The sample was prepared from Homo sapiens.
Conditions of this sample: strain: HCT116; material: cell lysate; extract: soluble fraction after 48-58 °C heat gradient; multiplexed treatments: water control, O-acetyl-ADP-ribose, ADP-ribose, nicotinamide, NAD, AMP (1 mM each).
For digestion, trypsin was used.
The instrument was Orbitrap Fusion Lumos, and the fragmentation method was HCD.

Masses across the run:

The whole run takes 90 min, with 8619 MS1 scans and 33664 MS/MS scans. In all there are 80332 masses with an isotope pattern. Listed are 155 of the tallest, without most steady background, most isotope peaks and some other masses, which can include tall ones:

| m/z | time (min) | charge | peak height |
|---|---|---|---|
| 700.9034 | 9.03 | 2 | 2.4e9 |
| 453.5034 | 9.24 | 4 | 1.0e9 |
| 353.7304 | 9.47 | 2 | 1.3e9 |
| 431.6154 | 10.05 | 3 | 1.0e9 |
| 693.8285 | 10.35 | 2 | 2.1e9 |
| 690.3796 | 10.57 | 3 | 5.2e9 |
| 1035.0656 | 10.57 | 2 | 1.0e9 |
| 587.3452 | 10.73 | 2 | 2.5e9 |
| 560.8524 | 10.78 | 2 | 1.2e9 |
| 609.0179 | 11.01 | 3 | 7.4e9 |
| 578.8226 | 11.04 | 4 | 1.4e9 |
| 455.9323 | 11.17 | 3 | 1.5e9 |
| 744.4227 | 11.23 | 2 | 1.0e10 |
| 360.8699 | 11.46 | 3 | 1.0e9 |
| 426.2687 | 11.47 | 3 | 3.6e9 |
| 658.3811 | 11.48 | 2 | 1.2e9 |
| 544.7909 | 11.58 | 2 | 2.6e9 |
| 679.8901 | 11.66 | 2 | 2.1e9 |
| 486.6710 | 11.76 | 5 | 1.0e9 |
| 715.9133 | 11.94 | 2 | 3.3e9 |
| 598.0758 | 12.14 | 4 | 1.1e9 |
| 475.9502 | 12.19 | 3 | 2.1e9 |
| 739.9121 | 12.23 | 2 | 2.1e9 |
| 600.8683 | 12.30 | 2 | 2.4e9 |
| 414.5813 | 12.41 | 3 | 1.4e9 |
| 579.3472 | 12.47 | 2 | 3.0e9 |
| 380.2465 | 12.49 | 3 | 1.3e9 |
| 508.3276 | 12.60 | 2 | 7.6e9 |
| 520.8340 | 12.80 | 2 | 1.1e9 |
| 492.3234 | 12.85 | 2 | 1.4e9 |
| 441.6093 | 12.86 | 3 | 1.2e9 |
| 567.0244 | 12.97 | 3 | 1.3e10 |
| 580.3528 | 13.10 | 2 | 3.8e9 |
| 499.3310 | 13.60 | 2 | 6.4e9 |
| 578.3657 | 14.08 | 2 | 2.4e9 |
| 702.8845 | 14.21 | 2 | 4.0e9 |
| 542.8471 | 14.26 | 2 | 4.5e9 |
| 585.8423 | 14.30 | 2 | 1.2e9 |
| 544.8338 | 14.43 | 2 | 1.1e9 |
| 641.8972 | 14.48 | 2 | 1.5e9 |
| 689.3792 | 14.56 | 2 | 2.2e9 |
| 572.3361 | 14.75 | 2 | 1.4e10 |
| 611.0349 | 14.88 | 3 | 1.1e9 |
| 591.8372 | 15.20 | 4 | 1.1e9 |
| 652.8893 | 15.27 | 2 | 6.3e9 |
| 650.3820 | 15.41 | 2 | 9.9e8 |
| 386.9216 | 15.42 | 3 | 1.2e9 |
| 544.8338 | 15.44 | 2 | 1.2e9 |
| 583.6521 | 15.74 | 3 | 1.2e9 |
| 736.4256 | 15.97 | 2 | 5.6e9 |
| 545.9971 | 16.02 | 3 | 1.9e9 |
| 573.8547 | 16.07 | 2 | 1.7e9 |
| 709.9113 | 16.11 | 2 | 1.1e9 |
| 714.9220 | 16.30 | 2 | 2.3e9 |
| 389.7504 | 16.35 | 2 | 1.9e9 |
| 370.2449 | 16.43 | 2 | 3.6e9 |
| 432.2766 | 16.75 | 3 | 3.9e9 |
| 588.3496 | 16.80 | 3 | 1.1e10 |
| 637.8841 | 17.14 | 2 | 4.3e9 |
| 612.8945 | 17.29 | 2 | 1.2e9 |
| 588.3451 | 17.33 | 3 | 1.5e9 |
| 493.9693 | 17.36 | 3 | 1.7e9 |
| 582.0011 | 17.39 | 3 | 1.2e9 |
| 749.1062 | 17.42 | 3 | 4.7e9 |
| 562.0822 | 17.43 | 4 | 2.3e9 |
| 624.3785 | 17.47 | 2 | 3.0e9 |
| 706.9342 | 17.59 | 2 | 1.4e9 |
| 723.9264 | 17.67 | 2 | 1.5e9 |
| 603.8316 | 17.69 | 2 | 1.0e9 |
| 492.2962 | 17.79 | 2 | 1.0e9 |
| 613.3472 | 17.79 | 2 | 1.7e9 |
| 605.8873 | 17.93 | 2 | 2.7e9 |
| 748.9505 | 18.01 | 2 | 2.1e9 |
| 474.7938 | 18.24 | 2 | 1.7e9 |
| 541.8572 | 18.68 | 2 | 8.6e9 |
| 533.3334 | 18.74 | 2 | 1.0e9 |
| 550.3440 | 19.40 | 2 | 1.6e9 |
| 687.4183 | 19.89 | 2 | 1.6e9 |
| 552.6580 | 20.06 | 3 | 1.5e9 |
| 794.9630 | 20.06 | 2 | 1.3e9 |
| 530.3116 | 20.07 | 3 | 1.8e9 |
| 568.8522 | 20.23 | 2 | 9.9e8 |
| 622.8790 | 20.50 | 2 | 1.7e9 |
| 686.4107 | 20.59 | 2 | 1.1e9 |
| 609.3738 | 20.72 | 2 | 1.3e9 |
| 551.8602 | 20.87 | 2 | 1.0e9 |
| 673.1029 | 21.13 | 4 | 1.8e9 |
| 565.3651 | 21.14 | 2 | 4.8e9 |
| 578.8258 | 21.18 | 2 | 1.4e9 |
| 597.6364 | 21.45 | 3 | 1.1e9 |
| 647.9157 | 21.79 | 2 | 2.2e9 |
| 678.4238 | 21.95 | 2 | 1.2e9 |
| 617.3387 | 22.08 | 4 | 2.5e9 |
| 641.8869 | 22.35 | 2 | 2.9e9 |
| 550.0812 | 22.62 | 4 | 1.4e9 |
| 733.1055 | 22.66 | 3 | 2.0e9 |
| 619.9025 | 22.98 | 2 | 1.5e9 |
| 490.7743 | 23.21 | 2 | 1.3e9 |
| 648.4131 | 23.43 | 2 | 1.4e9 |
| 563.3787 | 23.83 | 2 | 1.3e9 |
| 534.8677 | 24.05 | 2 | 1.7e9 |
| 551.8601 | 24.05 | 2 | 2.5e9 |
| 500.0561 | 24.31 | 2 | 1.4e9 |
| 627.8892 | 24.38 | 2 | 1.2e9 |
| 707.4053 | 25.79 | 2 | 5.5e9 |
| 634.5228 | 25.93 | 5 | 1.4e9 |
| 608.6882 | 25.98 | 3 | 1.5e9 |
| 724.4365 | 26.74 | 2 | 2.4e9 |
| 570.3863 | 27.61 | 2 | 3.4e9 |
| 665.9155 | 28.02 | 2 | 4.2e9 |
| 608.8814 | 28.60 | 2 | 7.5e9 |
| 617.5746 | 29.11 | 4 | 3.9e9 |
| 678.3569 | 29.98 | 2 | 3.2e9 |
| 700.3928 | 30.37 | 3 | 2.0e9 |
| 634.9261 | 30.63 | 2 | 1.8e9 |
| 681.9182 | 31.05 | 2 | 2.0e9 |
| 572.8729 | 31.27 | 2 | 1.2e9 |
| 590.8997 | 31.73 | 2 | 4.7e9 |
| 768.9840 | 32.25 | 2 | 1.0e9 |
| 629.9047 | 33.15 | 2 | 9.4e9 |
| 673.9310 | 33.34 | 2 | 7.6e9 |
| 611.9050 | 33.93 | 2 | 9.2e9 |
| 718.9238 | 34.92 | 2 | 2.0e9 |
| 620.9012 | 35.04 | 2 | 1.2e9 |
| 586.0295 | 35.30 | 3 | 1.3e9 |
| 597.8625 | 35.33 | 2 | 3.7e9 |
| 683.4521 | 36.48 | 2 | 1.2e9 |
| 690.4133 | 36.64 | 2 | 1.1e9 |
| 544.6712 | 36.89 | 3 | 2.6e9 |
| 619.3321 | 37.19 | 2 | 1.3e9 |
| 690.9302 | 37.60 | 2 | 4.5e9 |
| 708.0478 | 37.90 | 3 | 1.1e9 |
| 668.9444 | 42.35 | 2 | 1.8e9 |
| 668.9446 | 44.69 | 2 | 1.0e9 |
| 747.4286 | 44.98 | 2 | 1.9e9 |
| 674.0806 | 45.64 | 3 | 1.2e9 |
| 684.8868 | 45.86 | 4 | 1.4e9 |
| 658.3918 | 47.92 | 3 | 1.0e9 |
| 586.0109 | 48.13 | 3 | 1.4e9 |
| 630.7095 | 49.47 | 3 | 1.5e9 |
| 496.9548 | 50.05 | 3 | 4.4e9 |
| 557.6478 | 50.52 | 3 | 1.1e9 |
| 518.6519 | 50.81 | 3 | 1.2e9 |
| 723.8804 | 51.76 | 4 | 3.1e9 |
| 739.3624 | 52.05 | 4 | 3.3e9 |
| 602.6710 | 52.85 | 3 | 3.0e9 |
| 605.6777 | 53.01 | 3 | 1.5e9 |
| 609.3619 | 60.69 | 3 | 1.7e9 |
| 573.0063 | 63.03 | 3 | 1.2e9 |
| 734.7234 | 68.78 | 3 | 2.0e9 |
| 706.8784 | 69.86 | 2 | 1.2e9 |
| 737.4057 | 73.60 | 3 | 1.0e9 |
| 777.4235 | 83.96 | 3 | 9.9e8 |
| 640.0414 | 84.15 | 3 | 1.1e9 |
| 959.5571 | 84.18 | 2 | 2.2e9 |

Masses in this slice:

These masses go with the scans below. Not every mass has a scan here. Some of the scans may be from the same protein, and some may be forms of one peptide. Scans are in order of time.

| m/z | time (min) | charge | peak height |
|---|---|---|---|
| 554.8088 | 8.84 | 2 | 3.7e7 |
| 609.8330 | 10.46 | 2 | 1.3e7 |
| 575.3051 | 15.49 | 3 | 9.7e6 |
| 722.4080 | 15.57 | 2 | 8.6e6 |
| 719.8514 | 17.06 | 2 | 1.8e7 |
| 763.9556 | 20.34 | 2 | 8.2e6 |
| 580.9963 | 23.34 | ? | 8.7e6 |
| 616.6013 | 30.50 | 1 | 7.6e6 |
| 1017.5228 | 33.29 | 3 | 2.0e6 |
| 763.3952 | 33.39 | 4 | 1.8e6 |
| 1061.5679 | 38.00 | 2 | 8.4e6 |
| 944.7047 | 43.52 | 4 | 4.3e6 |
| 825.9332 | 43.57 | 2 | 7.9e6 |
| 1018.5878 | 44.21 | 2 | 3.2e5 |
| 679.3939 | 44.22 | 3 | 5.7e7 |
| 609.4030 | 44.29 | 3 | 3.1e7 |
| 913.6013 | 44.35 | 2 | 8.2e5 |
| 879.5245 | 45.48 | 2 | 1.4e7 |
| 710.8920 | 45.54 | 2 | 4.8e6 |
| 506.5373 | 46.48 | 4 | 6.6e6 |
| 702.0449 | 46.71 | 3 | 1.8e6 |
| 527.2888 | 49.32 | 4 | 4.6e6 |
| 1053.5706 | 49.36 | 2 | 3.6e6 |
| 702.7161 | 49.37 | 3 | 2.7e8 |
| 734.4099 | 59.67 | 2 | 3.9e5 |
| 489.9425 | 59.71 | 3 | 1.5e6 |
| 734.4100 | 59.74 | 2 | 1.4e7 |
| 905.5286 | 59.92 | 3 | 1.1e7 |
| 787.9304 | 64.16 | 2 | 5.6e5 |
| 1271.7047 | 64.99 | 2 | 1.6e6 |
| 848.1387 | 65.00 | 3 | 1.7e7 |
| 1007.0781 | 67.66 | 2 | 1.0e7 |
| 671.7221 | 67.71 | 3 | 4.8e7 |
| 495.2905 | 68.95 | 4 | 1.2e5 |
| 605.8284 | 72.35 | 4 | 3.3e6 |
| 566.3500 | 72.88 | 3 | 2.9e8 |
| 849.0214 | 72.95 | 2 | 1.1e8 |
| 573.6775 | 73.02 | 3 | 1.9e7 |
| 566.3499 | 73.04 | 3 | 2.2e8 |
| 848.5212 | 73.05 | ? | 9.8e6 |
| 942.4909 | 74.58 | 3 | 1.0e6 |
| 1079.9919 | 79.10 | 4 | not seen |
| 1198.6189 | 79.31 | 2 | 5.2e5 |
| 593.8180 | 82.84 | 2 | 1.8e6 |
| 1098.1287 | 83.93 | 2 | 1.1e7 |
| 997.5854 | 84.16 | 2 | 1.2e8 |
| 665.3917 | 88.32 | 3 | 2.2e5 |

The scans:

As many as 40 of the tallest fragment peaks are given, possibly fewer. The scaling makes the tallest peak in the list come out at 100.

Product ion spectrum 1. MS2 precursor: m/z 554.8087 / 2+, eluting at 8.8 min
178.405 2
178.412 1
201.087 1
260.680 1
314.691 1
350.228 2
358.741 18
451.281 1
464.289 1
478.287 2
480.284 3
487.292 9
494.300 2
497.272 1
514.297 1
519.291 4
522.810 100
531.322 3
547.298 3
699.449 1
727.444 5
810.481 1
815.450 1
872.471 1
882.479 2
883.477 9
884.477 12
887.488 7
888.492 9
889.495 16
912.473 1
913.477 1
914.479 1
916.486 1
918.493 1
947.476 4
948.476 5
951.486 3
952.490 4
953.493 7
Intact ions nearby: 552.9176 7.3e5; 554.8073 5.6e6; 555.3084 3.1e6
Ranked matches:
* [+304.2071]-SRPVM[+15.9949]QA | 60%
From: Nitric oxide synthase-interacting protein (NOSIP, Q9Y314), if the peptide is right
Labelled peaks:
y2-NH3	201.087
y5-CH4SO	497.272
b2-NH3	531.322
b4-NH3	727.444
prec-CH4SO++	522.810

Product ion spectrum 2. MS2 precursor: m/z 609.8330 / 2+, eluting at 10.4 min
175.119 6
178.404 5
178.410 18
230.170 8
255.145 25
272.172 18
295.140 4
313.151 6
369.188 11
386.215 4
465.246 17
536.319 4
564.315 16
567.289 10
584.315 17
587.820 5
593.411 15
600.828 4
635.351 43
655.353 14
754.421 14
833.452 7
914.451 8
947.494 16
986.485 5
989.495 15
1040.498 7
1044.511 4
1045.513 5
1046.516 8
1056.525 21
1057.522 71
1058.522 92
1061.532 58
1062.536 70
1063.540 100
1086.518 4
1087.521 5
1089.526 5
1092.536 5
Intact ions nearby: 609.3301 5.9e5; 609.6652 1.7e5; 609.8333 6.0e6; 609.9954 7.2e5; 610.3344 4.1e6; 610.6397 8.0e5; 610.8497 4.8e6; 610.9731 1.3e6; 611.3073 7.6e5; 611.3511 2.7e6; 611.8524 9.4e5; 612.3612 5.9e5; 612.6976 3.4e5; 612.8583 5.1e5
Ranked matches:
* [+304.2071]-C[+57.0215]VAPTNPR | 99%
From: DNA replication licensing factor MCM6 (MCM6, Q14566)
Labelled peaks:
y1	175.119
y2	272.172
y3	386.215
y5	584.315
y6	655.353
y7	754.421
b1	465.246
b2	564.315
b3	635.351
b5	833.452
b6	947.494
y2-NH3	255.145
y3-NH3	369.188
y5-NH3	567.289
a2	536.319
prec-H2O++	600.828
internal-PTN-H2O	295.140
internal-PTN	313.151

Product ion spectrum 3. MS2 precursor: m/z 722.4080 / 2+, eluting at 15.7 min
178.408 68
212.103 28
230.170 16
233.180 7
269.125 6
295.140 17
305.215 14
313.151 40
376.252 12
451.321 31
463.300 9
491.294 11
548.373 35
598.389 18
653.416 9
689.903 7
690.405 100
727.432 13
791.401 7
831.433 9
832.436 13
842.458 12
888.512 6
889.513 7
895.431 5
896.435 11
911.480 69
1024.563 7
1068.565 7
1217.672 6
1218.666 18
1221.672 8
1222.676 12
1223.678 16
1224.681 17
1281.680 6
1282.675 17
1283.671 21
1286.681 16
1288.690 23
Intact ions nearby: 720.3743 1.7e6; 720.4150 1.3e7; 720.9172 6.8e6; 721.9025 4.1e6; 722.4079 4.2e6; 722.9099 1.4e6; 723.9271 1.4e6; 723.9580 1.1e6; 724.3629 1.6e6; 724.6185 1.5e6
Ranked matches:
* [+304.2071]-AWNDTTK[+304.2071] | 90%
From: Melanoma-associated antigen D1 (MAGED1, Q9Y5V3)
Labelled peaks:
y1	451.321
y3	653.416
y6	1068.565
b1	376.252
b4	791.401
cleaved tag	305.215

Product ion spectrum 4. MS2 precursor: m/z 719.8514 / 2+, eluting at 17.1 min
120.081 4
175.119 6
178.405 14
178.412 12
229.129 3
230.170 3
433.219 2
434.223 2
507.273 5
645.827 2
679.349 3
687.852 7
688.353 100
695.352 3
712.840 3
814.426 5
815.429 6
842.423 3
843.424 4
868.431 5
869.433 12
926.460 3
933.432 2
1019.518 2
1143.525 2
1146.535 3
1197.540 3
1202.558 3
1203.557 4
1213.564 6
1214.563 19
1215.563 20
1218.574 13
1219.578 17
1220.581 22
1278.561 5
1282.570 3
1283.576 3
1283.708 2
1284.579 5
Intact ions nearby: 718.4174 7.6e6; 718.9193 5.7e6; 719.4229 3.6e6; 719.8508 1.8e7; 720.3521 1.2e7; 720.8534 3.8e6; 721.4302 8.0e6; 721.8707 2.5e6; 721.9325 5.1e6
Ranked matches:
* [+304.2071]-SDTSFM[+15.9949]FQR | 90%
From: Annexin A4 (ANXA4, P09525)
Labelled peaks:
y1	175.119
b2	507.273
b4	695.352
b5	842.423
y3-NH3	433.219
y7-CH4SO	868.431
a5	814.426
prec-CH4SO++	687.852
immonium F	120.081

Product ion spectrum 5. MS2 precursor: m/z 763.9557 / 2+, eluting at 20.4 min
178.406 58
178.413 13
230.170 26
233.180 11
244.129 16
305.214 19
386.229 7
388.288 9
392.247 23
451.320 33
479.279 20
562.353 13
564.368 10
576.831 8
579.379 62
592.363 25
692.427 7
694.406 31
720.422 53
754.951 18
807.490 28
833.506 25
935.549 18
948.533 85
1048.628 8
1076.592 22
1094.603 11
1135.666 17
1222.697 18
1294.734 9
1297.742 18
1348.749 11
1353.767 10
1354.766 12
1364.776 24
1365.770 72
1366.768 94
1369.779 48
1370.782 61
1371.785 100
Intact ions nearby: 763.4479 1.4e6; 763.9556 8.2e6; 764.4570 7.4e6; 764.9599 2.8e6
Ranked matches:
* [+304.2071]-SSLQLDQK[+304.2071] | 99%
From: Arf-GAP with SH3 domain, ANK repeat and PH domain-containing protein 1 (ASAP1, Q9ULH1)
Labelled peaks:
y1	451.320
y2	579.379
y3	694.406
y4	807.490
y5	935.549
y6	1048.628
y7	1135.666
b1	392.247
b2	479.279
b3	592.363
b4	720.422
b5	833.506
b6	948.533
b7	1076.592
y2-NH3	562.353
a3	564.368
a4	692.427
prec-H2O++	754.951
cleaved tag	305.214

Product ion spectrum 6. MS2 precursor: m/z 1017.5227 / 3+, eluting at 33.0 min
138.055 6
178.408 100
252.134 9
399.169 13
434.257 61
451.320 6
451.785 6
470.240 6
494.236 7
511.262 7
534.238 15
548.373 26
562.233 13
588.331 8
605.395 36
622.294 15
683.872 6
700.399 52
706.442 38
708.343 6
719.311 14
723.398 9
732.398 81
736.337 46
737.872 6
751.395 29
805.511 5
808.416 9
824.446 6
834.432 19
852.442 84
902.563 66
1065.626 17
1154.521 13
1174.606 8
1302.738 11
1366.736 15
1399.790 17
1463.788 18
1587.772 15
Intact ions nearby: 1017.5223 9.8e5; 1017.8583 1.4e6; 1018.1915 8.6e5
Ranked matches:
* [+304.2071]-EPGYTPPGAGNQNPPGM[+15.9949]YPVTGPK[+304.2071] | 99%
From: Lipoma-preferred partner (LPP, Q93052)
Labelled peaks:
y1	451.320
y2	548.373
y3	605.395
y4	706.442
y5	805.511
y6	902.563
y6++	451.785
y7	1065.626
y10	1366.736
y10++	683.872
y11	1463.788
y11++	732.398
b1	434.257
b3	588.331
b4	751.395
b5	852.442
b9	1174.606
b13	1587.772
y10-CH4SO	1302.738
y11-CH4SO	1399.790
y11-CH4SO++	700.399
y11-H2O++	723.398
b5-H2O	834.432
a5	824.446
internal-PPG	252.134
internal-PPGM[+15.9949]	399.169
internal-PPGAGN	494.236
internal-PPGM[+15.9949]Y	562.233

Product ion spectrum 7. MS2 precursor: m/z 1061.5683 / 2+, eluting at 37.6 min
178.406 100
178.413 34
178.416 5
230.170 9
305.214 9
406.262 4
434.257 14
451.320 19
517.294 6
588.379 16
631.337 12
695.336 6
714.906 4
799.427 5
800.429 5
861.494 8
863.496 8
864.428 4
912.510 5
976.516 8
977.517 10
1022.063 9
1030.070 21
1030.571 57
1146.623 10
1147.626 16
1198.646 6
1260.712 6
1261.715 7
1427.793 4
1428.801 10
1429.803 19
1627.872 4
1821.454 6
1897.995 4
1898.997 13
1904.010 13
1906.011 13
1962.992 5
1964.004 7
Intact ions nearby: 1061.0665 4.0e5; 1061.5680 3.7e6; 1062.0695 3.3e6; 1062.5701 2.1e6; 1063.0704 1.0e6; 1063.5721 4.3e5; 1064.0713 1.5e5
Ranked matches:
* [+304.2071]-EM[+15.9949]NPALGIDC[+57.0215]LHK[+304.2071] | 99%
From: T-complex protein 1 subunit epsilon (CCT5, P48643)
Labelled peaks:
y1	451.320
y2	588.379
y4	861.494
y10	1427.793
b1	434.257
b3	695.336
b6	976.516
b8	1146.623
b2-CH4SO	517.294
b3-CH4SO	631.337
b5-CH4SO	799.427
b6-CH4SO	912.510
a1	406.262
cleaved tag	305.214
b6 isotope	977.517

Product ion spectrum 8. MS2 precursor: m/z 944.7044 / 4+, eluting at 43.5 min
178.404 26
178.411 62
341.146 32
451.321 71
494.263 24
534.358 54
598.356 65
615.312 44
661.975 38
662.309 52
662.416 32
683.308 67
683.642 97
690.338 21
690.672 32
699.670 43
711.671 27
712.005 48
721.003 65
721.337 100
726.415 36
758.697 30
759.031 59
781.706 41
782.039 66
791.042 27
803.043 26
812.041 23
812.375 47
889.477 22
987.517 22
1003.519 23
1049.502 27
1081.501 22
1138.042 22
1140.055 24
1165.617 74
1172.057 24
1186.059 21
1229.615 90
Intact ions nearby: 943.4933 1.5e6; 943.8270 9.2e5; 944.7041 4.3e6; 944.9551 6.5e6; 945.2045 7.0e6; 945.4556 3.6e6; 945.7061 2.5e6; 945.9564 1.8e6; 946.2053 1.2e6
Ranked matches:
* [+304.2071]-NARPEDLM[+31.9898]NMQHC[+57.0215]NLLC[+57.0215]LPENYQM[+15.9949]K[+304.2071] | 20%
* [+304.2071]-NARPEDLMNM[+31.9898]QHC[+57.0215]NLLC[+57.0215]LPENYQM[+15.9949]K[+304.2071] | 20%
From: N-alpha-acetyltransferase 10 (NAA10, P41227), if the peptide is right
Labelled peaks, assuming the first:
y1	451.321
y2	598.356
y3	726.415
y4	889.477
y5	1003.519
y7	1229.615
y7++	615.312
b6	987.517
b6++	494.263
b14+++	683.308
b15+++	721.003
b16+++	758.697
b17+++	812.041
y2-CH4SO	534.358
y3-CH4SO	662.416
y7-CH4SO	1165.617
internal-PEN	341.146
b14+++ isotope	683.642
b15+++ isotope	721.337
b16+++ isotope	759.031
b17+++ isotope	812.375

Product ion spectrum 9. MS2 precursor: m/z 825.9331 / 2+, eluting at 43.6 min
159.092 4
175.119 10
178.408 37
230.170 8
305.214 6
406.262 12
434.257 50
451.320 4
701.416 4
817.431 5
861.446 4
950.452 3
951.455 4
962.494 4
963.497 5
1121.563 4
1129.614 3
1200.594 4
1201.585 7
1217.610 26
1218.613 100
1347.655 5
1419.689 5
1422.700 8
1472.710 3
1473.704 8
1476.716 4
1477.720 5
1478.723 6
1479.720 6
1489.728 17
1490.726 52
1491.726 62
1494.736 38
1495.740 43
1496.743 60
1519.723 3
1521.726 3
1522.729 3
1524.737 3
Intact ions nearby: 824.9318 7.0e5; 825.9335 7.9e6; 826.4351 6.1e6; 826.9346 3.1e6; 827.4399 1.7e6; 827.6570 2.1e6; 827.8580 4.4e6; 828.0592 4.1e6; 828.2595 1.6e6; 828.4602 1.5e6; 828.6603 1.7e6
Ranked matches:
* [+304.2071]-EPGLC[+57.0215]TWQSLR | 99%
From: Metalloproteinase inhibitor 1 (TIMP1, P01033)
Labelled peaks:
y1	175.119
y7	950.452
y10	1217.610
b1	434.257
b4	701.416
b5	861.446
b6	962.494
y10-NH3	1200.594
a1	406.262
immonium W	159.092
cleaved tag	305.214

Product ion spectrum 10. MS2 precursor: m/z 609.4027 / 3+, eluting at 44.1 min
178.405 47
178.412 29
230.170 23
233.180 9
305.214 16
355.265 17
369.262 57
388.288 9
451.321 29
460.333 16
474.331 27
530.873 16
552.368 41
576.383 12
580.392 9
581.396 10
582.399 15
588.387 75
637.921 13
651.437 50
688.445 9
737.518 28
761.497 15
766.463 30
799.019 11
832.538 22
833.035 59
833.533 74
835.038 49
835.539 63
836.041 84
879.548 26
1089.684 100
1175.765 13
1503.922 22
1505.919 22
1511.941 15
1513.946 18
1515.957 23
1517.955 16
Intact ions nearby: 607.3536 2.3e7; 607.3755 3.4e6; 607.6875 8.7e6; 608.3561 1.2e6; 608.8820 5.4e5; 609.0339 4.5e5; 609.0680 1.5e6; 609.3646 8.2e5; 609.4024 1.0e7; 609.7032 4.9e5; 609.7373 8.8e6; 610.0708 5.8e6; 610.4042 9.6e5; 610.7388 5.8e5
Ranked matches:
* [+304.2071]-K[+304.2071]PILDVTK[+304.2071] | 99%
From: Leucine zipper transcription factor-like protein 1 (LZTFL1, Q9NQ48)
Labelled peaks:
y1	451.321
y2	552.368
y3	651.437
y4	766.463
y5	879.548
y7	1089.684
b1	737.518
b1++	369.262
b3++	474.331
b4++	530.873
b5	1175.765
b5++	588.387
b6++	637.921
b7++	688.445
cleaved tag	305.214

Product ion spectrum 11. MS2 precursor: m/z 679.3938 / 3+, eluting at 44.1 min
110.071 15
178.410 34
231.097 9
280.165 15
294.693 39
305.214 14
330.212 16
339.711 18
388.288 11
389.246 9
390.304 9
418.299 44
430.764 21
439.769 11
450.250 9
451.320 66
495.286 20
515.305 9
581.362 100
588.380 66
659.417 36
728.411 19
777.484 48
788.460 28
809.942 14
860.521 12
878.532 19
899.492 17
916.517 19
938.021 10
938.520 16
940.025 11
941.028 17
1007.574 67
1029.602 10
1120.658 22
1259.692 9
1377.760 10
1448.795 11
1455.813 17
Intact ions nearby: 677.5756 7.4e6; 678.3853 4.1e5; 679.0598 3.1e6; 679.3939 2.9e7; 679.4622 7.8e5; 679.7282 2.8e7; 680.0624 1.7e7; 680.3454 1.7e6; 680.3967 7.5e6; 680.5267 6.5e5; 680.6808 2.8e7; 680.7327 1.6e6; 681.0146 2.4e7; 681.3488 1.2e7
Ranked matches:
* [+304.2071]-IYPVTEIQEAHK[+304.2071] | 99%
From: Quinone oxidoreductase PIG3 (TP53I3, Q53FA7)
Labelled peaks:
y1	451.320
y2	588.380
y2++	294.693
y3	659.417
y3++	330.212
y4	788.460
y5	916.517
y6	1029.602
y6++	515.305
y8	1259.692
y10	1455.813
y10++	728.411
y11++	809.942
b1	418.299
b2	581.362
b4	777.484
b5	878.532
b6	1007.574
b7	1120.658
b9	1377.760
b10	1448.795
y5-NH3	899.492
y5-NH3++	450.250
b5-H2O	860.521
a1	390.304
internal-TE	231.097
immonium H	110.071
cleaved tag	305.214

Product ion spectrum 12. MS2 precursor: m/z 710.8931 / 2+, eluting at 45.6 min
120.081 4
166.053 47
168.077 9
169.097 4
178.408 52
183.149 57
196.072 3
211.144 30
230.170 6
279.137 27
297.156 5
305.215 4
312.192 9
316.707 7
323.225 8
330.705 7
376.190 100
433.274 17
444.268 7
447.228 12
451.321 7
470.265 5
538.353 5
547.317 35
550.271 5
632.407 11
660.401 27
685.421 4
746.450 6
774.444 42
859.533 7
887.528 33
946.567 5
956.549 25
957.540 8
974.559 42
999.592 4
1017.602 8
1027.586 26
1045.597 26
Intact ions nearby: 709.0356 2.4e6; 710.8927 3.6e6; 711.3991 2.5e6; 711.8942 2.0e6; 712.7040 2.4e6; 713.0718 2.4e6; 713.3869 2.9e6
Ranked matches:
* [+304.2071]-QNINLSAPIM[+15.9949] | 99%
From: DNA replication licensing factor MCM6 (MCM6, Q14566)
Labelled peaks:
y1	166.053
y2	279.137
y3	376.190
y4	447.228
b1	433.274
b2	547.317
b3	660.401
b4	774.444
b5	887.528
b6	974.559
b7	1045.597
y3-CH4SO	312.192
b6-H2O	956.549
b6-NH3	957.540
b7-H2O	1027.586
a3	632.407
a4	746.450
a5	859.533
a6	946.567
a7	1017.602
internal-AP	169.097
internal-PI-CO	183.149
internal-PI	211.144
cleaved tag	305.215

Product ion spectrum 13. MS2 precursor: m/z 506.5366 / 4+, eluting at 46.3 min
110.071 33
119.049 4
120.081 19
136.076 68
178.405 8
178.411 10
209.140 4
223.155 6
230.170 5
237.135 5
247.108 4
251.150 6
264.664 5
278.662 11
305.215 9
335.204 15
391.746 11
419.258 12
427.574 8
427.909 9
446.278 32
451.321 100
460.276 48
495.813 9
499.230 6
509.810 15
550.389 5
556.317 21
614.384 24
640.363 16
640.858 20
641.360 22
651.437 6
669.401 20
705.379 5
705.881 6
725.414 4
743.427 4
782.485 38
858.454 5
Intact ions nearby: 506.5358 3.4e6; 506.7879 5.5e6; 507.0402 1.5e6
Ranked matches:
* [+304.2071]-NHLLHVFDEYK[+304.2071] | 99%
From: Annexin A4 (ANXA4, P09525)
Labelled peaks:
y1	451.321
y2	614.384
y3	743.427
y4	858.454
b1	419.258
b2	556.317
b2++	278.662
b3	669.401
b3++	335.204
b4	782.485
b4++	391.746
b5++	460.276
b6++	509.810
b8++	640.858
b8+++	427.574
b9++	705.379
y3-H2O	725.414
internal-HV-CO	209.140
internal-HL-CO	223.155
internal-HV	237.135
internal-HL	251.150
internal-HVFD	499.230
immonium H	110.071
immonium F	120.081
immonium Y	136.076
cleaved tag	305.215
b8+++ isotope	427.909
b8++ isotope	641.360
b9++ isotope	705.881

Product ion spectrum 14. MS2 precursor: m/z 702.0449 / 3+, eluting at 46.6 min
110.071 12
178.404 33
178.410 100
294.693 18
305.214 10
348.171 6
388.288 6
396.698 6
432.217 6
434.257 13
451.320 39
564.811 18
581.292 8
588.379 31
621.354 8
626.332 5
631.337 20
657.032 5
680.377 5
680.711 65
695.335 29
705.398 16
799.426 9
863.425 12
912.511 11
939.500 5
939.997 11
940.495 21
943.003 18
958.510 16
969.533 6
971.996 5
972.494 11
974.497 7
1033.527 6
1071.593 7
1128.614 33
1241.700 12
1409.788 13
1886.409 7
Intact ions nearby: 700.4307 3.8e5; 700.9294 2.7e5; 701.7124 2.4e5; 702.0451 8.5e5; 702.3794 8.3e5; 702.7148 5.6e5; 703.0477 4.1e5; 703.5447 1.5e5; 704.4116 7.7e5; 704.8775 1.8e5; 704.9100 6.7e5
Compared with scan 7, the neutral mass is about 18.01 Da lighter. Shared peaks include scan 7's b1, b3, y1 and y2. Shifted by that mass: scan 7's y10 to 1409.788.
Ranked matches:
* [+304.2071]-EM[+15.9949]NPALGID[-18.0106]C[+57.0215]LHK[+304.2071] | 90%
From: T-complex protein 1 subunit epsilon (CCT5, P48643)
Labelled peaks:
y1	451.320
y2	588.379
y2++	294.693
y5	958.510
y6	1071.593
y7	1128.614
y7++	564.811
y8	1241.700
y8++	621.354
y10	1409.788
y10++	705.398
b1	434.257
b2	581.292
b3	695.335
b5	863.425
b7	1033.527
y5-H2O	940.495
b3-CH4SO	631.337
b5-CH4SO	799.426
b6-CH4SO	912.511
b7-CH4SO	969.533
prec-CH4SO+++	680.711
immonium H	110.071
cleaved tag	305.214

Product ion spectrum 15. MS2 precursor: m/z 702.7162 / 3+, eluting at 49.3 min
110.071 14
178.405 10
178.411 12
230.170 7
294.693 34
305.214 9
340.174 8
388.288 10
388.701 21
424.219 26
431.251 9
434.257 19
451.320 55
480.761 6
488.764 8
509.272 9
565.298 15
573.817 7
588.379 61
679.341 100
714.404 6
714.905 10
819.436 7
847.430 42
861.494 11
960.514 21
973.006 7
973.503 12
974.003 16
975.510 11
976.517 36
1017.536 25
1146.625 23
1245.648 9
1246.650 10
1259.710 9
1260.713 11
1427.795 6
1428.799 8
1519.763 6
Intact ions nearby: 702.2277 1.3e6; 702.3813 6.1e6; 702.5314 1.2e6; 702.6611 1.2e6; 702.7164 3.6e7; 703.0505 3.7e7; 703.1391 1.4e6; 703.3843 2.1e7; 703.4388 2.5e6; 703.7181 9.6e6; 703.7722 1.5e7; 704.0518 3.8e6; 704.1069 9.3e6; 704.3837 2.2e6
Relative to scan 7, this peptide measures about 16.00 Da lighter. Recurring here: that scan's b1, y1, y2, y4 and y10. Shifted by that mass: scan 7's b3 to 679.341, b6 to 960.514.
Ranked matches:
* [+304.2071]-EMNPALGIDC[+57.0215]LHK[+304.2071] | 99%
From: T-complex protein 1 subunit epsilon (CCT5, P48643)
Labelled peaks:
y1	451.320
y2	588.379
y2++	294.693
y4	861.494
y4++	431.251
y5	976.517
y5++	488.764
y7	1146.625
y7++	573.817
y8	1259.710
y10	1427.795
y10++	714.404
b1	434.257
b2	565.298
b3	679.341
b5	847.430
b6	960.514
b7	1017.536
b9	1245.648
a5	819.436
immonium H	110.071
cleaved tag	305.214
y10++ isotope	714.905
b9 isotope	1246.650
y8 isotope	1260.713
y10 isotope	1428.799

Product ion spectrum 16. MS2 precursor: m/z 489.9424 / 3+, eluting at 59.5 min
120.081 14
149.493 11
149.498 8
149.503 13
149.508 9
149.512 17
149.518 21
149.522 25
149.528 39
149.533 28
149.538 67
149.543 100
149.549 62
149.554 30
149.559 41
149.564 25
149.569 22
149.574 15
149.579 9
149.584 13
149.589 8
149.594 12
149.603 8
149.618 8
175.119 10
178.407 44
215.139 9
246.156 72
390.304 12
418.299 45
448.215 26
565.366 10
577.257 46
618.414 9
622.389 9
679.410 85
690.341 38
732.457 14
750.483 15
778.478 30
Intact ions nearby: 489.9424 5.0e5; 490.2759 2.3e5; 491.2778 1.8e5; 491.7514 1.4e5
Ranked matches:
* [+304.2071]-IFGGVLESDAR | 99%
From: HCLS1-associated protein X-1 (HAX1, O00165)
Labelled peaks:
y1	175.119
y2	246.156
y4	448.215
y5	577.257
y6	690.341
b1	418.299
b2	565.366
b3	622.389
b4	679.410
b5	778.478
a1	390.304
a5	750.483
immonium F	120.081

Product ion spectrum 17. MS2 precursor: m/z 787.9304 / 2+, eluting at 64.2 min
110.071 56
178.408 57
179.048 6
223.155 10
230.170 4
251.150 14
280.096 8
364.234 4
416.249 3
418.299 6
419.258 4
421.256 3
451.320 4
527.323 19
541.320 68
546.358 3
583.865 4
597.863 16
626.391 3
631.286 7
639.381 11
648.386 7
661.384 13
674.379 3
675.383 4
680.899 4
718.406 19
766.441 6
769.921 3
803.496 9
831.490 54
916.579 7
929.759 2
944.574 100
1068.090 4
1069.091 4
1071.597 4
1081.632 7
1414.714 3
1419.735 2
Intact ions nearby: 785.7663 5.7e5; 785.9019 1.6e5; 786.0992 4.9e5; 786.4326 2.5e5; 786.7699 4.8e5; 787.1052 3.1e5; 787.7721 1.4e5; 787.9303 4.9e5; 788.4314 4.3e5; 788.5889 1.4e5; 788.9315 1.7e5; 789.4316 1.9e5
Ranked matches:
* [+304.2071]-LQDGLLHITTC[+57.0215] | 99%
From: Metalloproteinase inhibitor 1 (TIMP1, P01033)
Labelled peaks:
y1	179.048
y2	280.096
y5	631.286
b1	418.299
b2	546.358
b3	661.384
b4	718.406
b5	831.490
b6	944.574
b7	1081.632
b7++	541.320
b8++	597.863
b9++	648.386
b9-H2O++	639.381
a5	803.496
a6	916.579
internal-LH-CO	223.155
internal-LH	251.150
internal-LLH	364.234
internal-GLLH	421.256
immonium H	110.071

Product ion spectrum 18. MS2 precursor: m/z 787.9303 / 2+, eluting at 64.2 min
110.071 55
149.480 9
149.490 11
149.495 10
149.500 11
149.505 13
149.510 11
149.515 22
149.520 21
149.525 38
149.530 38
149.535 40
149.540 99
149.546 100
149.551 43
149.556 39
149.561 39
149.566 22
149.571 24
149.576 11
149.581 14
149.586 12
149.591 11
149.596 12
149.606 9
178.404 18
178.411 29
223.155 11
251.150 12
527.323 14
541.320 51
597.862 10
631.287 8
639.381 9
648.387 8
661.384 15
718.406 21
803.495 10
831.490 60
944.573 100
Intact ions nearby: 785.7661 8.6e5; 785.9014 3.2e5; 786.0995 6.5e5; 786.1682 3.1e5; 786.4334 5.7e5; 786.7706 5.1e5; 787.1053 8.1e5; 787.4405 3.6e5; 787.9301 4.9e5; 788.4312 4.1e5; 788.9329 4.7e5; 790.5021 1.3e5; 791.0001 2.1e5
Same precursor as scan 17 and at about the same time. The peaks in common include that scan's b3, b4, b5, b6, b7++, b8++, b9++ and y5.
Ranked matches:
* [+304.2071]-LQDGLLHITTC[+57.0215] | 99%
From: Metalloproteinase inhibitor 1 (TIMP1, P01033)
Labelled peaks:
y5	631.287
b3	661.384
b4	718.406
b5	831.490
b6	944.573
b7++	541.320
b8++	597.862
b9++	648.387
b9-H2O++	639.381
a5	803.495
immonium H	110.071

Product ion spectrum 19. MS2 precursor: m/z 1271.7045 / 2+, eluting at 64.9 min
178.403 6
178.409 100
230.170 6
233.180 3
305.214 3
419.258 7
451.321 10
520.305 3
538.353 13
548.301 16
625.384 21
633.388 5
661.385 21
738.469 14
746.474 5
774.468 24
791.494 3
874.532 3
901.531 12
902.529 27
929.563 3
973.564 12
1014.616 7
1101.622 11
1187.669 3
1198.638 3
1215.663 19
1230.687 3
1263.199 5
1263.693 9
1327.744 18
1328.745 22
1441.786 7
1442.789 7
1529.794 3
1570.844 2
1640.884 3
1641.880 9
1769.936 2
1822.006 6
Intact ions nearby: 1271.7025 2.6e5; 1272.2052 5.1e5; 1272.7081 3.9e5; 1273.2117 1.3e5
Ranked matches:
* [+304.2071]-NELLQAQNPSELYLSSK[+304.2071] | 99%
From: BAG family molecular chaperone regulator 5 (BAG5, Q9UL15)
Labelled peaks:
y1	451.321
y2	538.353
y3	625.384
y4	738.469
y5	901.531
y6	1014.616
y8	1230.687
y9	1327.744
y10	1441.786
y12	1640.884
b1	419.258
b2	548.301
b3	661.385
b4	774.468
b5	902.529
b6	973.564
b7	1101.622
b8	1215.663
b12	1641.880
b8-NH3	1198.638
a2	520.305
a3	633.388
a4	746.474
a5	874.532
a8	1187.669
prec-NH3++	1263.199
cleaved tag	305.214
prec-NH3++ isotope	1263.693
y9 isotope	1328.745
y10 isotope	1442.789

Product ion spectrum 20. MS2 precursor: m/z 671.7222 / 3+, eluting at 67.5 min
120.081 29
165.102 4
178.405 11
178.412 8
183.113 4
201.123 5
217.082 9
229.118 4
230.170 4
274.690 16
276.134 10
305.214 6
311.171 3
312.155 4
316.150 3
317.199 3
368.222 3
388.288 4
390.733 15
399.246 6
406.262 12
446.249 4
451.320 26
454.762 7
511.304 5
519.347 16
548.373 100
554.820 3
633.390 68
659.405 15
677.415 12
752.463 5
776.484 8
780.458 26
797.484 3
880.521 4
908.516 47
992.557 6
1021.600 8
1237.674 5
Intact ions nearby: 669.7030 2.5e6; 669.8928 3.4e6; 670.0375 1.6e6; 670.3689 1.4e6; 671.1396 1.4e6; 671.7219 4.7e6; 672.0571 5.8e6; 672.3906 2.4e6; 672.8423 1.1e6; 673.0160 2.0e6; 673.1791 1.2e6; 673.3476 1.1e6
Ranked matches:
* [+304.2071]-TLNFQISEVEPK[+304.2071] | 99%
From: N-alpha-acetyltransferase 10 (NAA10, P41227) (or a close relative)
Labelled peaks:
y1	451.320
y2	548.373
y2++	274.690
y3	677.415
y4	776.484
y6	992.557
b1	406.262
b2	519.347
b3	633.390
b4	780.458
b5	908.516
b6	1021.600
b8	1237.674
y3-H2O	659.405
a4	752.463
a5	880.521
internal-IS-H2O	183.113
internal-IS	201.123
internal-SE	217.082
internal-EV	229.118
internal-FQ	276.134
internal-SEV	316.150
immonium F	120.081
cleaved tag	305.214

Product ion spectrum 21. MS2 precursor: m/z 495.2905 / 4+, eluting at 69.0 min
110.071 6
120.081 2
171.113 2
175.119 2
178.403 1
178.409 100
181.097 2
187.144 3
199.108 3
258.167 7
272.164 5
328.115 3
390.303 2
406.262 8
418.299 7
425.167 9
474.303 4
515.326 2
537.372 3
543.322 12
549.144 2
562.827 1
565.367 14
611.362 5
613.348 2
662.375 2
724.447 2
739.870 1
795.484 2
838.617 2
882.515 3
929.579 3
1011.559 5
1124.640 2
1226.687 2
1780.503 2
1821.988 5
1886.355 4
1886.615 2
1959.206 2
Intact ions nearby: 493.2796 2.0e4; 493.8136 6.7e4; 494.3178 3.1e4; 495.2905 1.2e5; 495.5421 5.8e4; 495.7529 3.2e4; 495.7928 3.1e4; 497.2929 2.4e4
Ranked matches:
* [+304.2071]-THLPTIESAIHSVLR | 99%
From: Isoform 4 of Inhibitor of nuclear factor kappa-B kinase-interacting protein (IKBIP, Q70UQ0-4)
Labelled peaks:
y1	175.119
y4	474.303
y5	611.362
y6	724.447
y7	795.484
y8	882.515
y9	1011.559
y10	1124.640
y10++	562.827
y11++	613.348
b1	406.262
b2	543.322
b2++	272.164
a2	515.326
immonium H	110.071

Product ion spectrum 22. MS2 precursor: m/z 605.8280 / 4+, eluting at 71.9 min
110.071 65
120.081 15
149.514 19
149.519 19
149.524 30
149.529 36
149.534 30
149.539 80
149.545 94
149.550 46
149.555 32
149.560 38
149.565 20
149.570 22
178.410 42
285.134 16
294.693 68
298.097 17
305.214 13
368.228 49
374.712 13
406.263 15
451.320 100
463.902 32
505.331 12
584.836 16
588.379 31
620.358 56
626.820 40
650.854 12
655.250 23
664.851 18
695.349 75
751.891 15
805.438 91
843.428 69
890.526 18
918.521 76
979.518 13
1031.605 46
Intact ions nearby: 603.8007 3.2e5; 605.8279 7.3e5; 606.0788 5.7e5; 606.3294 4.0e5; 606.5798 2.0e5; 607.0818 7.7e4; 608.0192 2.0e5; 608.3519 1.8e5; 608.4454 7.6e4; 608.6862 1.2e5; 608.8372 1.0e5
Ranked matches:
* [+304.2071]-TVDAGGLIHC[+57.0215]IEDFHK[+304.2071] | 99%
From: Lipoma-preferred partner (LPP, Q93052)
Labelled peaks:
y1	451.320
y2	588.379
y2++	294.693
y3++	368.228
y5	979.518
y7++	626.820
y8++	695.349
y8+++	463.902
y9++	751.891
b1	406.263
b2	505.331
b3	620.358
b6	805.438
b7	918.521
b8	1031.605
b9++	584.836
b10++	664.851
b13++	843.428
a7	890.526
internal-FH	285.134
internal-HC[+57.0215]	298.097
immonium H	110.071
immonium F	120.081
cleaved tag	305.214

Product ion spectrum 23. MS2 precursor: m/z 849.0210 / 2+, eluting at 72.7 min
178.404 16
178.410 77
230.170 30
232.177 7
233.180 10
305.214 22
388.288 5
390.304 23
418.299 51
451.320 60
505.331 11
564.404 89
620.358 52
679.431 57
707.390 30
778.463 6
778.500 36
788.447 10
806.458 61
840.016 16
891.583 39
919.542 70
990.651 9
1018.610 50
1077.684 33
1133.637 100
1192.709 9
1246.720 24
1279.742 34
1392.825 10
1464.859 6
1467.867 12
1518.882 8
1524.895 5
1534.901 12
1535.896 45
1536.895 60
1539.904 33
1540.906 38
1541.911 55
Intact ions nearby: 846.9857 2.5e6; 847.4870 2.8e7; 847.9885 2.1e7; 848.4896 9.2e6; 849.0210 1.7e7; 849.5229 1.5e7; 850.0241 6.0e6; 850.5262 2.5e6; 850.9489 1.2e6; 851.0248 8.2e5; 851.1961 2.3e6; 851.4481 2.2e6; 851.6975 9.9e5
Ranked matches:
* [+304.2071]-ISDSVLVDIK[+304.2071] | 99%
From: T-complex protein 1 subunit epsilon (CCT5, P48643)
Labelled peaks:
y1	451.320
y2	564.404
y3	679.431
y4	778.500
y5	891.583
y6	990.651
y7	1077.684
y8	1192.709
y9	1279.742
b1	418.299
b2	505.331
b3	620.358
b4	707.390
b5	806.458
b6	919.542
b7	1018.610
b8	1133.637
b9	1246.720
b5-H2O	788.447
a1	390.304
a5	778.463
prec-H2O++	840.016
cleaved tag	305.214

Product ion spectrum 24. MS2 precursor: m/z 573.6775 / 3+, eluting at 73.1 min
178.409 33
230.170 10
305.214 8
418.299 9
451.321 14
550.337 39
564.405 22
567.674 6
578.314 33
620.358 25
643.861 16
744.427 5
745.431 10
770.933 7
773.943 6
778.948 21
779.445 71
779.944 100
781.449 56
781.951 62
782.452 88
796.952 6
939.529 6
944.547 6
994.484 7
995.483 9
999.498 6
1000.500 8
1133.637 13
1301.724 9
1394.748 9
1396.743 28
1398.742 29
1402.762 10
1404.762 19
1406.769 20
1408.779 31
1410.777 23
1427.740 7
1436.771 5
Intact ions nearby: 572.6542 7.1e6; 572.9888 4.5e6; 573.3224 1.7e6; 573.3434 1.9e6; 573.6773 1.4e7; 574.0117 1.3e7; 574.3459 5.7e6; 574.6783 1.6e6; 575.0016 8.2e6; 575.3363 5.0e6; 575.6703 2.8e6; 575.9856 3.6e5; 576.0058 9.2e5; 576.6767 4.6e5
Ranked matches:
* [+304.2071]-ISDSVLVDIK[+304.2071] + a sodium ion in place of a proton (+21.982 Da) (site open) | 30%
From: T-complex protein 1 subunit epsilon (CCT5, P48643), if the peptide is right
Labelled peaks:
y1	451.321
y2	564.405
y7++	550.337
y9	1301.724
b1	418.299
b3	620.358
prec-H2O+++	567.674
cleaved tag	305.214

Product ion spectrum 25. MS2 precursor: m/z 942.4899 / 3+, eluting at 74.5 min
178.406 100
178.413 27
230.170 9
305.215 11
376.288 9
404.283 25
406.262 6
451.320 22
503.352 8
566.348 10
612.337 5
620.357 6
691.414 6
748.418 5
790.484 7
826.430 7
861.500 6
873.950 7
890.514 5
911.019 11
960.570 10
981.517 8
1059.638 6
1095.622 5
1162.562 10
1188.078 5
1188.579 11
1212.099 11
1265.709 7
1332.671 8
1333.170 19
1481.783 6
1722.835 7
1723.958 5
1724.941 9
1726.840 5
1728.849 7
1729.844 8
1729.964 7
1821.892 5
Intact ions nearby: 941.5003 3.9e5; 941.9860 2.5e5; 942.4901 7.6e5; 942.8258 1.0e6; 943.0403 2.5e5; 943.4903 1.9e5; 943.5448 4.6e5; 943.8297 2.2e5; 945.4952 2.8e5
Ranked matches:
* [+304.2071]-VVYGGGAAEISC[+57.0215]ALAVSQEADK[+304.2071] with a sodium ion in place of a proton (+21.982 Da) (unlocalised) | 40%
From: T-complex protein 1 subunit epsilon (CCT5, P48643), if the peptide is right
Labelled peaks:
y1	451.320
y2	566.348
y6	981.517
b1	404.283
b2	503.352
y3-NH3	620.357
y4-H2O	748.418
b7-H2O	890.514
a1	376.288
cleaved tag	305.215

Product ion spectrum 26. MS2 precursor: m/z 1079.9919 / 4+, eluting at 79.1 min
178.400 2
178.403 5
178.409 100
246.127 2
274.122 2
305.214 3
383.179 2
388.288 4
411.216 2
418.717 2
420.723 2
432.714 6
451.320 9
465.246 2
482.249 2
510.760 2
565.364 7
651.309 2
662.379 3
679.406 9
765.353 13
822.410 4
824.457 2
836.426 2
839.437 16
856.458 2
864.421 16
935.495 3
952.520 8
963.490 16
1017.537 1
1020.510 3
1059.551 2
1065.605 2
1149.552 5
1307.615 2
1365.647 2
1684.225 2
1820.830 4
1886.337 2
Ranked matches:
* [+304.2071]-C[+57.0215]GENVVGEGTGC[+57.0215]TAM[+15.9949]DQVFHVDC[+57.0215]FTC[+57.0215]IIC[+57.0215]NNK[+304.2071] | 90%
From: Lipoma-preferred partner (LPP, Q93052)
Labelled peaks:
y1	451.320
y2	565.364
y3	679.406
y4	839.437
y5	952.520
y6	1065.605
b1	465.246
b3	651.309
b4	765.353
b5	864.421
b6	963.490
b7	1020.510
b8	1149.552
b10	1307.615
y3-NH3	662.379
y4-NH3	822.410
y5-NH3	935.495
a5	836.426
internal-C[+57.0215]I-CO	246.127
internal-C[+57.0215]I	274.122
cleaved tag	305.214

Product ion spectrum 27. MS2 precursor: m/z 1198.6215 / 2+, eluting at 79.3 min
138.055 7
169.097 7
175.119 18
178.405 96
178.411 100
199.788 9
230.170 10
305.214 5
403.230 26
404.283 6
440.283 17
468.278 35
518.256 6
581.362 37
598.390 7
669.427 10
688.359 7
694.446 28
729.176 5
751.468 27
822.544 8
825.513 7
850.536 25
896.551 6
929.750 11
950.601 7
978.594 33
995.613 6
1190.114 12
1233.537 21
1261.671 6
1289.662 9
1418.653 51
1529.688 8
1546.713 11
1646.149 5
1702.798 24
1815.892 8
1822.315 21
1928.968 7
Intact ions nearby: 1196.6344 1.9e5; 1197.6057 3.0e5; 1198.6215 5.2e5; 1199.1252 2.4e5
Ranked matches:
* [+304.2071]-YLLGVQPAW[+31.9898]GSAEAVDIDR | 80%
From: Mitochondrial-processing peptidase subunit alpha (PMPCA, Q10713), if the peptide is right
Labelled peaks:
y1	175.119
y3	403.230
y4	518.256
y6	688.359
y13	1418.653
y14	1546.713
y16	1702.798
y17	1815.892
y18	1928.968
b1	468.278
b2	581.362
b3	694.446
b4	751.468
b5	850.536
b6	978.594
y11-NH3	1233.537
y14-NH3	1529.688
a1	440.283
a5	822.544
a6	950.601
prec-NH3++	1190.114
internal-PA	169.097
cleaved tag	305.214

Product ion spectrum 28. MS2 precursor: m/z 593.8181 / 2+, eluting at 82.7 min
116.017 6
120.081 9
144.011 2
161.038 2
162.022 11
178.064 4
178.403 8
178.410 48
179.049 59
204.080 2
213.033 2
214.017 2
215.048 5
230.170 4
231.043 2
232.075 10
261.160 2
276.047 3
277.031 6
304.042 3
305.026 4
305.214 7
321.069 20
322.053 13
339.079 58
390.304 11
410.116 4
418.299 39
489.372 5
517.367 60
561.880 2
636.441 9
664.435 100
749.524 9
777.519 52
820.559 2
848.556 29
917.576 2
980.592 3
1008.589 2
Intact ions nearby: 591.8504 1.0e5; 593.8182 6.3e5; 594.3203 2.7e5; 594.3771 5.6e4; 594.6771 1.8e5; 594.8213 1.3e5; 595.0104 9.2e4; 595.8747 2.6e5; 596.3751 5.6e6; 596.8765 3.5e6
Ranked matches:
* [+304.2071]-LVFLAC[+57.0215]C[+57.0215] | 99%
From: DNA replication licensing factor MCM6 (MCM6, Q14566)
Labelled peaks:
y1	179.049
y2	339.079
y3	410.116
b1	418.299
b2	517.367
b3	664.435
b4	777.519
b5	848.556
b6	1008.589
y1-H2O	161.038
y2-H2O	321.069
a1	390.304
a2	489.372
a3	636.441
a4	749.524
a5	820.559
a6	980.592
internal-AC[+57.0215]-CO	204.080
internal-AC[+57.0215]	232.075
internal-FL	261.160
immonium F	120.081
cleaved tag	305.214

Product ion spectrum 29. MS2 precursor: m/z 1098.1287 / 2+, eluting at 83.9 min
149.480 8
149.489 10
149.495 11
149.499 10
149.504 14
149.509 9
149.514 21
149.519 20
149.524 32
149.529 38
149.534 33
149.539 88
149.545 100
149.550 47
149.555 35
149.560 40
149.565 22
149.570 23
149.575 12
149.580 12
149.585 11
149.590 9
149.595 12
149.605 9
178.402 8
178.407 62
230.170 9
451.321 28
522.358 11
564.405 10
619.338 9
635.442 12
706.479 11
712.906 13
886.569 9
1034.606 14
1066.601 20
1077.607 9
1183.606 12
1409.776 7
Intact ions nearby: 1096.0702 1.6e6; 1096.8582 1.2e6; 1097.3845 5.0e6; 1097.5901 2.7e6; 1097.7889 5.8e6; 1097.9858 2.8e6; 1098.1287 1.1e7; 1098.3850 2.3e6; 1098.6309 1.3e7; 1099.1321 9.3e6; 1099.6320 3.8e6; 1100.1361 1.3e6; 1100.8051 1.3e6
Ranked matches:
* [+304.2071]-AQDLSNLENTVAALK[+304.2071] | 90%
From: Leucine zipper transcription factor-like protein 1 (LZTFL1, Q9NQ48)
Labelled peaks:
y1	451.321
y2	564.405
y3	635.442
y4	706.479
b3	619.338

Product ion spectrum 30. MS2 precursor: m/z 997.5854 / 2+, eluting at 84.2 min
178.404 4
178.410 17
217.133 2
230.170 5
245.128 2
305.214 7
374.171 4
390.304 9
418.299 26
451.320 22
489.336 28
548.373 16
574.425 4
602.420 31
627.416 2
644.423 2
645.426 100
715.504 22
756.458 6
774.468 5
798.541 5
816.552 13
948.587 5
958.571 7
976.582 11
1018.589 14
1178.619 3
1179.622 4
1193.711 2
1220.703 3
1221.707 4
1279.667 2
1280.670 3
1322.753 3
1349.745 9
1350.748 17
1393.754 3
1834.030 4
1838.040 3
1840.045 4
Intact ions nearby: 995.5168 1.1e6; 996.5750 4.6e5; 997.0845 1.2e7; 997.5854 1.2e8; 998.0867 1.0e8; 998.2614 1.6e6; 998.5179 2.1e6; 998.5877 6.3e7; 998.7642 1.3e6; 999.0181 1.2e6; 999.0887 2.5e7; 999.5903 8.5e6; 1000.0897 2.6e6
Ranked matches:
* [+304.2071]-IAILTC[+57.0215]PFEPPK[+304.2071] | 99%
From: T-complex protein 1 subunit epsilon (CCT5, P48643)
Labelled peaks:
y1	451.320
y2	548.373
y3	645.426
y4	774.468
y6	1018.589
y7	1178.619
y8	1279.667
b1	418.299
b2	489.336
b3	602.420
b4	715.504
b5	816.552
b6	976.582
b8	1220.703
b9	1349.745
y3-H2O	627.416
y4-H2O	756.458
b5-H2O	798.541
b6-H2O	958.571
a1	390.304
a3	574.425
a6	948.587
internal-PF-CO	217.133
internal-PF	245.128
internal-PFE	374.171
cleaved tag	305.214
y7 isotope	1179.622
y8 isotope	1280.670

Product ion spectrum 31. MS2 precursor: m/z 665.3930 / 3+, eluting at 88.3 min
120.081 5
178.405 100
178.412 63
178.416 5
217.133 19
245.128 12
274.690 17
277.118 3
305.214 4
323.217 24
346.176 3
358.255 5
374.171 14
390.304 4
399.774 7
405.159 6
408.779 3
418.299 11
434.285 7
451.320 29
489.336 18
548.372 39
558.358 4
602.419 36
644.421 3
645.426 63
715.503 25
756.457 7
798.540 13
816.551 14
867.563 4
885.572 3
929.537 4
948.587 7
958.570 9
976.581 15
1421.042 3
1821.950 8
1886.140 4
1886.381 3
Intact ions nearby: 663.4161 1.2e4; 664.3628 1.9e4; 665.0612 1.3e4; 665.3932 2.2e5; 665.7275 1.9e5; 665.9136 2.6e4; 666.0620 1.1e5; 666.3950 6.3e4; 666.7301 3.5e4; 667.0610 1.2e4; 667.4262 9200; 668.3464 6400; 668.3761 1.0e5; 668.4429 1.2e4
Same neutral mass as scan 30, at another charge, but 4 min later. Shared peaks include that scan's b2, b3, b4, b5, b6, y1, y2 and y3.
Ranked matches:
* [+304.2071]-IAILTC[+57.0215]PFEPPK[+304.2071] | 99%
From: T-complex protein 1 subunit epsilon (CCT5, P48643)
Labelled peaks:
y1	451.320
y2	548.372
y2++	274.690
y3	645.426
y3++	323.217
b1	418.299
b2	489.336
b3	602.419
b4	715.503
b5	816.551
b6	976.581
y4-H2O	756.457
b5-H2O	798.540
b6-H2O	958.570
a1	390.304
a6	948.587
internal-PF-CO	217.133
internal-PF	245.128
internal-FE	277.118
internal-PFE	374.171
internal-C[+57.0215]PF	405.159
immonium F	120.081
cleaved tag	305.214

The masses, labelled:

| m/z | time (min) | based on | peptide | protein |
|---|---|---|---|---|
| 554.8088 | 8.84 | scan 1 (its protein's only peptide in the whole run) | [+304.2071]-SRPVM[+15.9949]QA (uncertain) | NOSIP, if the peptide is right (rests on one peptide) |
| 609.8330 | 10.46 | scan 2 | [+304.2071]-C[+57.0215]VAPTNPR | MCM6 |
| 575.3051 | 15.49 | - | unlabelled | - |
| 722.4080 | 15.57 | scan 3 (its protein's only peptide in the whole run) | [+304.2071]-AWNDTTK[+304.2071] | MAGED1 (rests on one peptide) |
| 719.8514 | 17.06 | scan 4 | [+304.2071]-SDTSFM[+15.9949]FQR | ANXA4 |
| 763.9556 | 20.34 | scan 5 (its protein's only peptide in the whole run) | [+304.2071]-SSLQLDQK[+304.2071] | ASAP1 (rests on one peptide) |
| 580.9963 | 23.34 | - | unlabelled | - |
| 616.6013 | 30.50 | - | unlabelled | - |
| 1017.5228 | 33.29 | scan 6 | [+304.2071]-EPGYTPPGAGNQNPPGM[+15.9949]YPVTGPK[+304.2071] | LPP |
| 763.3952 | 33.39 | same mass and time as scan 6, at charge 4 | [+304.2071]-EPGYTPPGAGNQNPPGM[+15.9949]YPVTGPK[+304.2071] | LPP |
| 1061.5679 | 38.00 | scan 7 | [+304.2071]-EM[+15.9949]NPALGIDC[+57.0215]LHK[+304.2071] | CCT5 |
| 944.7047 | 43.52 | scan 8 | [+304.2071]-NARPEDLM[+31.9898]NMQHC[+57.0215]NLLC[+57.0215]LPENYQM[+15.9949]K[+304.2071] (only a guess) | NAA10, if the peptide is right |
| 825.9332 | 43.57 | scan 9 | [+304.2071]-EPGLC[+57.0215]TWQSLR | TIMP1 |
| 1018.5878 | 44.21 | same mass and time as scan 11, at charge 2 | [+304.2071]-IYPVTEIQEAHK[+304.2071] | TP53I3 |
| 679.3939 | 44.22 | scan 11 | [+304.2071]-IYPVTEIQEAHK[+304.2071] | TP53I3 |
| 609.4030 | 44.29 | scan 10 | [+304.2071]-K[+304.2071]PILDVTK[+304.2071] | LZTFL1 |
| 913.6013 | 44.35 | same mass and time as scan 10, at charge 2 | [+304.2071]-K[+304.2071]PILDVTK[+304.2071] | LZTFL1 |
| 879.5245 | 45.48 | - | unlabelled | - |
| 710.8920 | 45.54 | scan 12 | [+304.2071]-QNINLSAPIM[+15.9949] | MCM6 |
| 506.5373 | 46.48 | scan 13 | [+304.2071]-NHLLHVFDEYK[+304.2071] | ANXA4 |
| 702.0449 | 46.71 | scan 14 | [+304.2071]-EM[+15.9949]NPALGID[-18.0106]C[+57.0215]LHK[+304.2071] | CCT5 |
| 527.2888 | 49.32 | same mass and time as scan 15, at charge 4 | [+304.2071]-EMNPALGIDC[+57.0215]LHK[+304.2071] | CCT5 |
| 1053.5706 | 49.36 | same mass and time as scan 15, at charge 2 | [+304.2071]-EMNPALGIDC[+57.0215]LHK[+304.2071] | CCT5 |
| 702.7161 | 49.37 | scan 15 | [+304.2071]-EMNPALGIDC[+57.0215]LHK[+304.2071] | CCT5 |
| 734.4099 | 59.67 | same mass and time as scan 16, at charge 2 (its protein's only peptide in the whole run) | [+304.2071]-IFGGVLESDAR | HAX1 (rests on one peptide) |
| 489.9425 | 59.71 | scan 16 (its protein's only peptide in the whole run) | [+304.2071]-IFGGVLESDAR | HAX1 (rests on one peptide) |
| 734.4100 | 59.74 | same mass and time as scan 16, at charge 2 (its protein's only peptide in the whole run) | [+304.2071]-IFGGVLESDAR | HAX1 (rests on one peptide) |
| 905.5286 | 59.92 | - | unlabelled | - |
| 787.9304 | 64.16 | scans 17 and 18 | [+304.2071]-LQDGLLHITTC[+57.0215] | TIMP1 |
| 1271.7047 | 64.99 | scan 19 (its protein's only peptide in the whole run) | [+304.2071]-NELLQAQNPSELYLSSK[+304.2071] | BAG5 (rests on one peptide) |
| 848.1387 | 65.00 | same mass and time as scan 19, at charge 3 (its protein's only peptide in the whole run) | [+304.2071]-NELLQAQNPSELYLSSK[+304.2071] | BAG5 (rests on one peptide) |
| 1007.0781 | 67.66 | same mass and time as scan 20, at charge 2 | [+304.2071]-TLNFQISEVEPK[+304.2071] | NAA10 (or a close relative) |
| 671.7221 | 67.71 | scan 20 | [+304.2071]-TLNFQISEVEPK[+304.2071] | NAA10 (or a close relative) |
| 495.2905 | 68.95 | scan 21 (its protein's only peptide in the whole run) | [+304.2071]-THLPTIESAIHSVLR | IKBIP (rests on one peptide) |
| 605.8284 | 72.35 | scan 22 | [+304.2071]-TVDAGGLIHC[+57.0215]IEDFHK[+304.2071] | LPP |
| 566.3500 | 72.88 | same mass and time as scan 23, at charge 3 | [+304.2071]-ISDSVLVDIK[+304.2071] | CCT5 |
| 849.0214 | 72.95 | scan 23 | [+304.2071]-ISDSVLVDIK[+304.2071] | CCT5 |
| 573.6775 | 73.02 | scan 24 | [+304.2071]-ISDSVLVDIK[+304.2071] with a sodium ion in place of a proton (+21.982 Da); the site is not settled (only a guess) | CCT5, if the peptide is right |
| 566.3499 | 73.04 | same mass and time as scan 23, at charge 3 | [+304.2071]-ISDSVLVDIK[+304.2071] | CCT5 |
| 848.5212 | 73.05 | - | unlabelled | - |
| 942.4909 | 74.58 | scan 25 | [+304.2071]-VVYGGGAAEISC[+57.0215]ALAVSQEADK[+304.2071], carrying a sodium ion in place of a proton (+21.982 Da) at an undetermined site (only a guess) | CCT5, if the peptide is right |
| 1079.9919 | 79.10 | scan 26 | [+304.2071]-C[+57.0215]GENVVGEGTGC[+57.0215]TAM[+15.9949]DQVFHVDC[+57.0215]FTC[+57.0215]IIC[+57.0215]NNK[+304.2071] | LPP |
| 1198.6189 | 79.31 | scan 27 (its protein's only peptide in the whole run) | [+304.2071]-YLLGVQPAW[+31.9898]GSAEAVDIDR (uncertain) | PMPCA, if the peptide is right (rests on one peptide) |
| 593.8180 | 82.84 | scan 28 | [+304.2071]-LVFLAC[+57.0215]C[+57.0215] | MCM6 |
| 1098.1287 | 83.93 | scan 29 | [+304.2071]-AQDLSNLENTVAALK[+304.2071] | LZTFL1 |
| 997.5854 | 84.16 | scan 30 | [+304.2071]-IAILTC[+57.0215]PFEPPK[+304.2071] | CCT5 |
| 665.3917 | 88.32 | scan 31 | [+304.2071]-IAILTC[+57.0215]PFEPPK[+304.2071] | CCT5 |

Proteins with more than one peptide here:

- Scans 2, 12 and 28: 3 peptides of DNA replication licensing factor MCM6 (MCM6, Q14566). These scans cover residues 296-309 and 518-527 of its 821 residues.
- Scans 4 and 13: 2 peptides of Annexin A4 (ANXA4, P09525). These scans cover residues 142-150 and 203-213 of its 319 residues.
- Scans 6, 22 and 26: 3 peptides of Lipoma-preferred partner (LPP, Q93052). These scans cover residues 329-352, 419-450 and 515-530 of its 612 residues.
- Scans 7, 14, 15, 23, 30 and 31: 3 peptides of T-complex protein 1 subunit epsilon (CCT5, P48643). These scans cover residues 151-160, 248-259 and 484-496 of its 541 residues. Scans 24 and 25 may belong here too.
- Scans 9, 17 and 18: 2 peptides of Metalloproteinase inhibitor 1 (TIMP1, P01033). These scans cover residues 112-122 and 193-203 of its 207 residues.
- Scans 10 and 29: 2 peptides of Leucine zipper transcription factor-like protein 1 (LZTFL1, Q9NQ48). These scans cover residues 128-135 and 205-219 of its 299 residues.